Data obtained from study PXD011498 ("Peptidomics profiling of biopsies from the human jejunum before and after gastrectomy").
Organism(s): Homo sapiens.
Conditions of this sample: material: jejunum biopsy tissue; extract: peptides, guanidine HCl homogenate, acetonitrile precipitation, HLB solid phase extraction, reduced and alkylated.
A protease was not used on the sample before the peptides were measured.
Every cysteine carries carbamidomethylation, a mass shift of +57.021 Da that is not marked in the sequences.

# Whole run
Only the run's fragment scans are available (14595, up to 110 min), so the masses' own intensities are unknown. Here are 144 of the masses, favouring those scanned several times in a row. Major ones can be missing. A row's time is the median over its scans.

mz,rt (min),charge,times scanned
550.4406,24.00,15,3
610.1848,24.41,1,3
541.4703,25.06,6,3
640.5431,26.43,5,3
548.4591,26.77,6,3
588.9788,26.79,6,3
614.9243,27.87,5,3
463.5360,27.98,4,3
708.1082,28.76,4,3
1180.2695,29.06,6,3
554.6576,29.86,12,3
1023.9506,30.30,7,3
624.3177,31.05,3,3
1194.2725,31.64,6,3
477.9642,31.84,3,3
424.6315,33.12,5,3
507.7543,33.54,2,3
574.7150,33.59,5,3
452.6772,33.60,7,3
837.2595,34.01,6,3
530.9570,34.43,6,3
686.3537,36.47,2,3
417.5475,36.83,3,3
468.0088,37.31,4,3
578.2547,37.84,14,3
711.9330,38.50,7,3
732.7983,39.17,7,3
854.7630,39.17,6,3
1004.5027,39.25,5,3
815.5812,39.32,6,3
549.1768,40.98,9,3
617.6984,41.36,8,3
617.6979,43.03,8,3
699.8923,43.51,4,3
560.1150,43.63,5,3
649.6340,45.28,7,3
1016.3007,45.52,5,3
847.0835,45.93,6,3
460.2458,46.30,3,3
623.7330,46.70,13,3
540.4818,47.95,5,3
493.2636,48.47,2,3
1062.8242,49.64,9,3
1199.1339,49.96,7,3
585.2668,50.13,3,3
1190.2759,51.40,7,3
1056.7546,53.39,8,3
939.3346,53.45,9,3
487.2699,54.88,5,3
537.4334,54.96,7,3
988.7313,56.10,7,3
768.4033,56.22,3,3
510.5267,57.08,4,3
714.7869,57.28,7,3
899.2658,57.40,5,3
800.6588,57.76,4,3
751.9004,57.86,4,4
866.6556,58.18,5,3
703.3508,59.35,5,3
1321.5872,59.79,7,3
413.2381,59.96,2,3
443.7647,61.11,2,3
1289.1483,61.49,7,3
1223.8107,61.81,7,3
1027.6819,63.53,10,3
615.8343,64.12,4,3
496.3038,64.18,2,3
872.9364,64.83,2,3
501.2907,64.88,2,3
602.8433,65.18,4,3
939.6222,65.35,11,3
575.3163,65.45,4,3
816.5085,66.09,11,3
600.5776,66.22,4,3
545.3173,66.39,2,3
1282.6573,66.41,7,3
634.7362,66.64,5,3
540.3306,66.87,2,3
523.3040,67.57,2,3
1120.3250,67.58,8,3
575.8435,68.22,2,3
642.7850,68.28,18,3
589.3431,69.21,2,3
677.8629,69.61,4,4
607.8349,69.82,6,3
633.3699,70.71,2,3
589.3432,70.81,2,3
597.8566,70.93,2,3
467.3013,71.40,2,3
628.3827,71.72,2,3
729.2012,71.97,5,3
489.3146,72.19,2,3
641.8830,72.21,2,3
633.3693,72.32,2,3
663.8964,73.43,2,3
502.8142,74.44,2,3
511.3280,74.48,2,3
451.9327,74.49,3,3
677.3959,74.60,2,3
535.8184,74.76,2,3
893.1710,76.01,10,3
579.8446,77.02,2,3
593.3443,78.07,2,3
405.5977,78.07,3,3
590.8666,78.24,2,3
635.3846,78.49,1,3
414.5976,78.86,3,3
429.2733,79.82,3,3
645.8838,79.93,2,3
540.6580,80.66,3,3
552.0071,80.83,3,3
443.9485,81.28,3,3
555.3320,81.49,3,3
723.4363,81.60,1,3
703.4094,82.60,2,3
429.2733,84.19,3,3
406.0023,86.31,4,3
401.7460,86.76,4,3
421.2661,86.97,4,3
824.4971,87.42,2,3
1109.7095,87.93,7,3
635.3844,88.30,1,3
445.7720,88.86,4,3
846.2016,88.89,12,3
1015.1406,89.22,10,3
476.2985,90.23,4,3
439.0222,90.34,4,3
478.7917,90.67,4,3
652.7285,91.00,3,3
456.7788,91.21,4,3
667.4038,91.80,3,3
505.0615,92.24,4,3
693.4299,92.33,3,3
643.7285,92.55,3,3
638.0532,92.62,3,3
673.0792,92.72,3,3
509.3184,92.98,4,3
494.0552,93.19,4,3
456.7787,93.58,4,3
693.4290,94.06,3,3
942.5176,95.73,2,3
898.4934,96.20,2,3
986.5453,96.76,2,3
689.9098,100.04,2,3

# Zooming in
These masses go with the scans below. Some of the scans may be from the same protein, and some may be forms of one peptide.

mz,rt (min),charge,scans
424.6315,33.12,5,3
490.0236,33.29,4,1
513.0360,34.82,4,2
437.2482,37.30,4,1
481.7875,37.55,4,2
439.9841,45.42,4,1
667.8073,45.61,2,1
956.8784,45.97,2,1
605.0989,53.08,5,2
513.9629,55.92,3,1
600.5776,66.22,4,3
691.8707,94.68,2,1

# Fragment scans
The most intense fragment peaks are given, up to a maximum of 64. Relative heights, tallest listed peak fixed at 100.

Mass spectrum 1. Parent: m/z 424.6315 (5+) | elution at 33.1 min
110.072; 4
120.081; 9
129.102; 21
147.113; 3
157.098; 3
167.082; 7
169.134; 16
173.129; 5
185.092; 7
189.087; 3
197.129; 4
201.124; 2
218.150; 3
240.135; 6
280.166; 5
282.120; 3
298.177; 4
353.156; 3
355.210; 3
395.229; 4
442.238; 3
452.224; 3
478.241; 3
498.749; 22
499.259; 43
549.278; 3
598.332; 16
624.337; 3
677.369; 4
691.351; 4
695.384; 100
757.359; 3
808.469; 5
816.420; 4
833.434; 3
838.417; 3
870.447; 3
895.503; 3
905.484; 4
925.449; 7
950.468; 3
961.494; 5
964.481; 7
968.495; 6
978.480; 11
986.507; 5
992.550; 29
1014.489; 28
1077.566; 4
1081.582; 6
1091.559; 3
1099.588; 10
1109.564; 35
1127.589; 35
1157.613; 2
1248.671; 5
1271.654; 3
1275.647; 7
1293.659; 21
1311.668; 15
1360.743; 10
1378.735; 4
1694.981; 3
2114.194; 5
Suggested sequence: EKKEGHFSALPSLPVGSHAK
P(correct): 99%
Source protein: Gastric inhibitory polypeptide (GIP, P09681)
Annotated peaks: immonium H 110.072, immonium F 120.081, y(1)-H2O 129.102, y(1) 147.113, internal-VG 157.098, internal-PS-H2O 167.082, internal-PV-CO 169.134, internal-PS 185.092, internal-PV 197.129, y(2)-NH3 201.124, y(2) 218.150, b(2)-H2O 240.135, internal-LPS-H2O 280.166, internal-GSH 282.120, internal-LPS 298.177, internal-GSHA 353.156, y(3) 355.210, internal-PSLP 395.229, y(4) 442.238, internal-KEGH 452.224, internal-PVGSH 478.241, b(9)-H2O++ 498.749, y(5) 499.259, internal-PVGSHA 549.278, y(6) 598.332, y(7)-H2O 677.369, b(6)-H2O 691.351, y(7) 695.384, y(8) 808.469, b(7)-H2O 838.417, y(9) 895.503, b(8)-H2O 925.449, a(9) 986.507, y(10) 992.550, b(9) 1014.489, a(10) 1099.588, b(10)-H2O 1109.564, b(10) 1127.589, b(12)-H2O 1293.659, b(12) 1311.668

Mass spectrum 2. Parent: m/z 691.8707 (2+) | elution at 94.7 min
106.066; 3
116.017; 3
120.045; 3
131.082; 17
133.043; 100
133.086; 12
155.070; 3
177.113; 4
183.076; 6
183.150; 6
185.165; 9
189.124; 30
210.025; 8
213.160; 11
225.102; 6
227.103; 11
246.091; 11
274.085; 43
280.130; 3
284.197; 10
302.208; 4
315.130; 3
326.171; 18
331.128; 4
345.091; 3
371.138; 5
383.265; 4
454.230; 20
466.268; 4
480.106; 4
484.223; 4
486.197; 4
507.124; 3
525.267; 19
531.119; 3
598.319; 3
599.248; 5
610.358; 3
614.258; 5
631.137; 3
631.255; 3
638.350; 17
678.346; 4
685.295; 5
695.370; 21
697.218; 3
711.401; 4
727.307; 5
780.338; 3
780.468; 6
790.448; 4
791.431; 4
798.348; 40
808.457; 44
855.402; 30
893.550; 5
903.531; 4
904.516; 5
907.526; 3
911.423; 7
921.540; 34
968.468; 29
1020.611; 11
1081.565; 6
Suggested sequence: [+42.0106]-ACPLDQAIGLLVA
P(correct): 99%
Source protein: Protein S100-A6 (S100A6, P06703)
Annotated peaks: immonium C(cam) 133.043, y(2) 189.124, a(2) 246.091, b(2) 274.085, y(3)-H2O 284.197, y(3) 302.208, internal-DQA 315.130, internal-PLD 326.171, b(3) 371.138, internal-GLLV 383.265, internal-PLDQ 454.230, b(4) 484.223, internal-PLDQA 525.267, b(5) 599.248, internal-PLDQAI 638.350, b(6) 727.307, b(7)-H2O 780.338, b(7) 798.348, b(8) 911.423

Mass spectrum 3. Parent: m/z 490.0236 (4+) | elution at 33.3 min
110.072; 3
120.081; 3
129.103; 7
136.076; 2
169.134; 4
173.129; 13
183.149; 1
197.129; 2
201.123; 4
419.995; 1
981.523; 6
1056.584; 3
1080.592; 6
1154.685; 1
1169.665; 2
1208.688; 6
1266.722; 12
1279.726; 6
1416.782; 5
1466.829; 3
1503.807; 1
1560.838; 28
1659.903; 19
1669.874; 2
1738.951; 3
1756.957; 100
Suggested sequence: SLPVGSHAKVSSPQPRGPR
P(correct): 99%
Source protein: Gastric inhibitory polypeptide (GIP, P09681)
Annotated peaks: immonium H 110.072, internal-PV-CO 169.134, a(2) 173.129, internal-PV 197.129, b(2) 201.123, y(9) 981.523, y(10) 1080.592, y(11) 1208.688, y(12) 1279.726, y(13) 1416.782, y(14) 1503.807, y(15) 1560.838, y(16) 1659.903, y(17)-H2O 1738.951, y(17) 1756.957

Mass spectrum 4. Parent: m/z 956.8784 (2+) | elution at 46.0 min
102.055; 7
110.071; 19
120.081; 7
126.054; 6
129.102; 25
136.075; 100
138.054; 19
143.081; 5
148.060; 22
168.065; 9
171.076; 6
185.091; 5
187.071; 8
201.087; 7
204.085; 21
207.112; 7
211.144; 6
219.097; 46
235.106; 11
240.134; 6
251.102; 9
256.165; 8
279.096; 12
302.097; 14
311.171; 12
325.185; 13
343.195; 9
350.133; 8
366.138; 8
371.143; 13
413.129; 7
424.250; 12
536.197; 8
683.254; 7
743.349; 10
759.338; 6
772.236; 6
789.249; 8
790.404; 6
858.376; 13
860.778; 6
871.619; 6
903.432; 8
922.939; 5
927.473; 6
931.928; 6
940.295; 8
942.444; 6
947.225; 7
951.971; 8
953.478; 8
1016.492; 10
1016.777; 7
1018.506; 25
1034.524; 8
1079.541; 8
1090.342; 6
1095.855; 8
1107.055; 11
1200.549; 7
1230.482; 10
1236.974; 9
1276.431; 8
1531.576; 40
Suggested sequence: AALSVDGEDENEGEDYAE
P(correct): 99%
Source protein: Eukaryotic translation initiation factor 4B (EIF4B, P23588)
Annotated peaks: immonium E 102.055, immonium Y 136.075, b(2) 143.081, y(1) 148.060, y(2)-H2O 201.087, y(2) 219.097, b(3) 256.165, internal-DGE 302.097, b(4)-H2O 325.185, b(4) 343.195, internal-DYA 350.133, b(5)-H2O 424.250, y(6) 683.254, b(8) 743.349, b(9) 858.376, b(12) 1230.482, b(15) 1531.576

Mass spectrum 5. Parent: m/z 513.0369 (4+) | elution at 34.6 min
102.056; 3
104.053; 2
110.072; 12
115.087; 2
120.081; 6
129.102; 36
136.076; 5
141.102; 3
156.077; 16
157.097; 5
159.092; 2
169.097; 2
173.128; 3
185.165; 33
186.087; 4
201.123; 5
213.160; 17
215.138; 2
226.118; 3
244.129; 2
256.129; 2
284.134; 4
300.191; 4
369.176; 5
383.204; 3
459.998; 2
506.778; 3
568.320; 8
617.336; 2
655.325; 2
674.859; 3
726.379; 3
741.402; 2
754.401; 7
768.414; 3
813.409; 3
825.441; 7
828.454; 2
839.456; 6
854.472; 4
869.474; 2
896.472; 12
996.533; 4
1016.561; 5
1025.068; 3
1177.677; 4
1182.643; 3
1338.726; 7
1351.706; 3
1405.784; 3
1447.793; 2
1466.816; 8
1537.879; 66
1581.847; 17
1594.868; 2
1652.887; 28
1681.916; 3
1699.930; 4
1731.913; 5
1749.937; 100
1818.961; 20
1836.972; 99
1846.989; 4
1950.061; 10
Suggested sequence: VLSPADKTNVKAAWGKVGAH
P(correct): 99%
Source protein: Hemoglobin subunit alpha (HBA1, P69905) (or a close relative)
Annotated peaks: immonium H 110.072, internal-VG-CO 129.102, internal-PA-CO 141.102, y(1) 156.077, internal-VG 157.097, immonium W 159.092, internal-PA 169.097, internal-LS-CO 173.128, a(2) 185.165, internal-LS 201.123, b(2) 213.160, internal-DK 244.129, internal-SPA 256.129, y(3) 284.134, b(3) 300.191, y(4) 383.204, y(18)++++ 459.998, y(6) 568.320, b(14)++ 741.402, y(7) 754.401, y(8) 825.441, y(9) 896.472, prec++ 1025.068, y(13) 1338.726, y(14) 1466.816, y(15) 1581.847, y(16) 1652.887, y(17)-H2O 1731.913, y(17) 1749.937, y(18)-H2O 1818.961, y(18) 1836.972, y(19) 1950.061

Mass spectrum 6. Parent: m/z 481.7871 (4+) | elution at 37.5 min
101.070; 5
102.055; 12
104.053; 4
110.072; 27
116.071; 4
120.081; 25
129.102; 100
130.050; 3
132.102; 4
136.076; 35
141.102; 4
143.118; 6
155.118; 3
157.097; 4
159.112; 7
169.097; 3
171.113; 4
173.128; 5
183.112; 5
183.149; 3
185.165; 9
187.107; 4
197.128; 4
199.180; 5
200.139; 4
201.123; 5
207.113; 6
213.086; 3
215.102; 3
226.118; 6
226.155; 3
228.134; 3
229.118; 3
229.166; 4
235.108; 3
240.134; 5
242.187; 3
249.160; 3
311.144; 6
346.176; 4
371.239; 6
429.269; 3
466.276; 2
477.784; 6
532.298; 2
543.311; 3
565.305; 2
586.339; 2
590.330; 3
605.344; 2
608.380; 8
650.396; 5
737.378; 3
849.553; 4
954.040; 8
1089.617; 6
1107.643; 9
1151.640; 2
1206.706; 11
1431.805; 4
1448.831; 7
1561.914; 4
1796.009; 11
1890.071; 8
Suggested sequence: KAYINKVEELKKKYGI
P(correct): 99%
Source protein: Acyl-CoA-binding protein (DBI, P07108)
Annotated peaks: immonium E 102.055, y(1) 132.102, immonium Y 136.076, y(2)-H2O 171.113, b(2)-NH3 183.112, b(2) 200.139, b(3)-NH3 346.176, b(5) 590.330, y(5) 608.380, y(7) 849.553, y(9)-H2O 1089.617, y(9) 1107.643, y(10) 1206.706, y(12)-NH3 1431.805, y(12) 1448.831, y(13) 1561.914, y(15) 1796.009

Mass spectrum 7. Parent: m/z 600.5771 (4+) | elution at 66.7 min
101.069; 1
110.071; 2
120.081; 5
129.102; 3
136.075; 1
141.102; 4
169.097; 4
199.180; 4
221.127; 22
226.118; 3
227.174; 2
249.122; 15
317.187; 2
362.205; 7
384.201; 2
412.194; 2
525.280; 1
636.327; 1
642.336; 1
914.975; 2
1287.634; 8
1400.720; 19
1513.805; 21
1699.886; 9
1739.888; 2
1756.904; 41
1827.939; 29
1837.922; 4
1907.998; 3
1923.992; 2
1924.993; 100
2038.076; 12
Suggested sequence: TFLLPAGWILSHLETYRRPE
P(correct): 90%
Source protein: Cytochrome c oxidase subunit 8A, mitochondrial (COX8A, P10176)
Annotated peaks: immonium H 110.071, immonium F 120.081, immonium Y 136.075, internal-PA-CO 141.102, internal-PA 169.097, internal-LL-CO 199.180, a(2) 221.127, internal-PAG 226.118, internal-LL 227.174, b(2) 249.122, b(3) 362.205, internal-PAGW 412.194, internal-PAGWI 525.280, y(16)+++ 642.336, y(10) 1287.634, y(11) 1400.720, y(12) 1513.805, y(13) 1699.886, y(14)-NH3 1739.888, y(14) 1756.904, y(15) 1827.939, y(16) 1924.993, y(17) 2038.076

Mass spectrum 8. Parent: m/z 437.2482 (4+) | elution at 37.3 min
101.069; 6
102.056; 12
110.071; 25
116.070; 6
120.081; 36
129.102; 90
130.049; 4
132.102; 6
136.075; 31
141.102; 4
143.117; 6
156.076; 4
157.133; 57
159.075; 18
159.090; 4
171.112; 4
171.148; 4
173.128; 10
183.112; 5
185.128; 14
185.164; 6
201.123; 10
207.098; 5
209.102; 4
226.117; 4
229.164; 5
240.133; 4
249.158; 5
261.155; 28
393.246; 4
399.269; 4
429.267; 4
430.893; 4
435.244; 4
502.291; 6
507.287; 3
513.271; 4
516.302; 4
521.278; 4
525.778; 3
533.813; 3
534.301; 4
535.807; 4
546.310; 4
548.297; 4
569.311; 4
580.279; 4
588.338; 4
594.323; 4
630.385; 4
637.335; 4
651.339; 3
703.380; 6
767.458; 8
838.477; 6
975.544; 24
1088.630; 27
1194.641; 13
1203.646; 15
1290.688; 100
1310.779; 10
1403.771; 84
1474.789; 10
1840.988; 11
Suggested sequence: ALSALSDLHAHKLRVD
P(correct): 99%
Source protein: Hemoglobin subunit alpha (HBA1, P69905) (or a close relative)
Annotated peaks: immonium H 110.071, a(2) 157.133, internal-SA 159.075, internal-LS-CO 173.128, internal-LS-H2O 183.112, b(2) 185.128, internal-LS 201.123, internal-HA 209.102, y(11)+++ 430.893, y(4) 502.291, y(14)+++ 521.278, y(9)-H2O++ 535.807, y(5) 630.385, y(11)-NH3++ 637.335, y(6) 767.458, y(7) 838.477, y(8) 975.544, y(9) 1088.630, y(10) 1203.646, y(11) 1290.688, y(12) 1403.771, y(13) 1474.789

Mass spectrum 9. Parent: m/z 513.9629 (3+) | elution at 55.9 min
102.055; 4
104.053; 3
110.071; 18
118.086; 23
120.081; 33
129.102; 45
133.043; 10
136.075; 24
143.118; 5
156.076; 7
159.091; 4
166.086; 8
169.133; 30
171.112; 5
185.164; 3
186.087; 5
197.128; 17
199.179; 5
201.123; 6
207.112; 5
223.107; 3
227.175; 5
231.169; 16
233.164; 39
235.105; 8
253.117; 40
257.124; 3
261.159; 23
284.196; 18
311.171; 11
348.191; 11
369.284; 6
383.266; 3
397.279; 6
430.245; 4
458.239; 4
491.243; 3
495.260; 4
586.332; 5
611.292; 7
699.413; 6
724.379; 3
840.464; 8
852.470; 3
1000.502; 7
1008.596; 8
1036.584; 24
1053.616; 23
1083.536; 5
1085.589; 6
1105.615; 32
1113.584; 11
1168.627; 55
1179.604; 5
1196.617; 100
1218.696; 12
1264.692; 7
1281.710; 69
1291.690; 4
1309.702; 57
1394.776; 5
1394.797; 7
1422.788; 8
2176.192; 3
Suggested sequence: PVNFKLLSHCLLV
P(correct): 99%
Source protein: Hemoglobin subunit alpha (HBA1, P69905) (or a close relative)
Annotated peaks: immonium H 110.071, y(1) 118.086, immonium F 120.081, immonium C(cam) 133.043, a(2) 169.133, b(2) 197.128, y(2) 231.169, b(3) 311.171, a(4) 430.245, b(4) 458.239, b(5) 586.332, b(6) 699.413, a(9) 1008.596, b(9) 1036.584, a(10) 1168.627, b(10)-NH3 1179.604, b(10) 1196.617, a(11) 1281.710, b(11)-H2O 1291.690, b(11) 1309.702, a(12) 1394.797, b(12) 1422.788

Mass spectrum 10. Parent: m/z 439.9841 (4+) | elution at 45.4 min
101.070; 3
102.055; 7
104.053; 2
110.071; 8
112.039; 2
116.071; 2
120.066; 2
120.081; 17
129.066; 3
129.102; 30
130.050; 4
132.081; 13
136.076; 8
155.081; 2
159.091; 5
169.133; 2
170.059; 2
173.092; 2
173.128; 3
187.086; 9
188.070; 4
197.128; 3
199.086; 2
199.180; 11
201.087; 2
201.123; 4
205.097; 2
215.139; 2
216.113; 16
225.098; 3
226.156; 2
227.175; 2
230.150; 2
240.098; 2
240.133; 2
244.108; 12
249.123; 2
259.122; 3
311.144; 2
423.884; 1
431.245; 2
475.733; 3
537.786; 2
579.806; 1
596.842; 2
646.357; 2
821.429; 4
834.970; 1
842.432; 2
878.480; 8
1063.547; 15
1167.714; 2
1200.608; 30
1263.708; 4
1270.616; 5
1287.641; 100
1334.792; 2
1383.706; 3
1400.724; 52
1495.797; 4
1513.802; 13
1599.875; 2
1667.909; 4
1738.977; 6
Compared with scan 7, the neutral mass is about 642.37 Da lighter. Recurring here: that scan's y(10), y(11) and y(12).
Suggested sequence: GWILSHLETYRRPE
P(correct): 98%
Source protein: Cytochrome c oxidase subunit 8A, mitochondrial (COX8A, P10176)
Annotated peaks: immonium E 102.055, immonium H 110.071, y(1)-H2O 130.050, immonium Y 136.076, immonium W 159.091, internal-LS-CO 173.128, internal-IL-CO 199.180, internal-LS 201.123, a(2) 216.113, internal-SH 225.098, internal-IL 227.175, b(2) 244.108, y(7)++ 475.733, y(6) 821.429, y(8) 1063.547, b(10) 1200.608, y(10)-NH3 1270.616, y(10) 1287.641, y(11)-NH3 1383.706, y(11) 1400.724, b(12)-NH3 1495.797, y(12) 1513.802

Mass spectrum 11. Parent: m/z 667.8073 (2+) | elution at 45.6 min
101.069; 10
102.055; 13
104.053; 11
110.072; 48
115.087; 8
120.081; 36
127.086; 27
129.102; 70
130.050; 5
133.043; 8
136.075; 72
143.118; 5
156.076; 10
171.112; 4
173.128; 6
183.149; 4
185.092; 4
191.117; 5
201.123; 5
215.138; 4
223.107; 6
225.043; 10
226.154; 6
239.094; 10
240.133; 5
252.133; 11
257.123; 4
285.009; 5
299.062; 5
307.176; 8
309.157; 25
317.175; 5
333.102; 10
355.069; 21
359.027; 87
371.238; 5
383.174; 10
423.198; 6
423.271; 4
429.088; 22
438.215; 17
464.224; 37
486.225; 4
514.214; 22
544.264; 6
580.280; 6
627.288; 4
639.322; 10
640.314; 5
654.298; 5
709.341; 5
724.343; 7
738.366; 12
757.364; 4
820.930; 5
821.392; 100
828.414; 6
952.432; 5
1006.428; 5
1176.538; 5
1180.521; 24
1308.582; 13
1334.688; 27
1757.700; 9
Suggested sequence: GPPMMPPYPGPGH
P(correct): 99%
Source protein: Galectin-4 (LGALS4, P56470)
Annotated peaks: immonium M 104.053, immonium H 110.072, a(2) 127.086, immonium Y 136.075, y(1) 156.076, b(3) 252.133, internal-PGPG 309.157, b(4) 383.174, y(5) 464.224, b(5) 514.214, y(6) 627.288, y(7) 724.343, y(8) 821.392, y(9) 952.432, y(11) 1180.521

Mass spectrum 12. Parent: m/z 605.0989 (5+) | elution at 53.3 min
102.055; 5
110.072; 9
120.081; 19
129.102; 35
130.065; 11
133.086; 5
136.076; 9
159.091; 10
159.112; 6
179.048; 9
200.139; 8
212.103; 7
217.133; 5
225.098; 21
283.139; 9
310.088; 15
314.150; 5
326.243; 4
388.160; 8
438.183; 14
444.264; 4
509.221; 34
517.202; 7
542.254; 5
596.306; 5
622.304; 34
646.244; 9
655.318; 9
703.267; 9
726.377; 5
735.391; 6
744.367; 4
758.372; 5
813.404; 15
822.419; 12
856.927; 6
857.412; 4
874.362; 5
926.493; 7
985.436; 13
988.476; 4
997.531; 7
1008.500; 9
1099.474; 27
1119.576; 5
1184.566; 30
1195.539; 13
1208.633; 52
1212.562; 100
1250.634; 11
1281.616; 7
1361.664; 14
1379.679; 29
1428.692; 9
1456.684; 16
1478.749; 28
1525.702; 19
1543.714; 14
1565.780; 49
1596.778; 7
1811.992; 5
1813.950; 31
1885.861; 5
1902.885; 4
Suggested sequence: SHHFVETFNIKPQDLHKCIARCHF
P(correct): 85%
Source protein: HAUS augmin-like complex subunit 6 (HAUS6, Q7Z4H7)
Annotated peaks: immonium E 102.055, immonium H 110.072, immonium F 120.081, b(2) 225.098, b(4) 509.221, b(8) 985.436, b(9) 1099.474, b(10)-NH3 1195.539, b(10) 1212.562, b(23)++ 1428.692, y(11) 1456.684, b(13) 1565.780

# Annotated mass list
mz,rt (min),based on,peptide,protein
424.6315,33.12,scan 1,EKKEGHFSALPSLPVGSHAK,GIP
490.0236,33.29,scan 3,SLPVGSHAKVSSPQPRGPR,GIP
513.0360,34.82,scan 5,VLSPADKTNVKAAWGKVGAH,HBA1 (or a close relative)
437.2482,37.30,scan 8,ALSALSDLHAHKLRVD,HBA1 (or a close relative)
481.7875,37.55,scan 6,KAYINKVEELKKKYGI,DBI
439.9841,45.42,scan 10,GWILSHLETYRRPE,COX8A
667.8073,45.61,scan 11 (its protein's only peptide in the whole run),GPPMMPPYPGPGH,LGALS4 (rests on one peptide)
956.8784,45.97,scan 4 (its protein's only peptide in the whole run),AALSVDGEDENEGEDYAE,EIF4B (rests on one peptide)
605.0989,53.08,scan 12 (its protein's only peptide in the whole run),SHHFVETFNIKPQDLHKCIARCHF,HAUS6 (rests on one peptide)
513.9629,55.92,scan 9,PVNFKLLSHCLLV,HBA1 (or a close relative)
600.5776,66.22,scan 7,TFLLPAGWILSHLETYRRPE,COX8A
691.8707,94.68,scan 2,[+42.0106]-ACPLDQAIGLLVA,S100A6

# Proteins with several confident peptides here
- Scans 1 and 3: 2 peptides of Gastric inhibitory polypeptide (GIP, P09681). These scans cover residues 22-51 of its 153 residues.
- Scans 5, 8 and 9: 3 peptides of Hemoglobin subunit alpha (HBA1, P69905). These scans cover residues 2-21 and 80-108 of its 142 residues. 1 of the peptides could also come from a close relative.
- Scans 7 and 10: 2 peptides of Cytochrome c oxidase subunit 8A, mitochondrial (COX8A, P10176). These scans cover residues 50-69 of its 69 residues.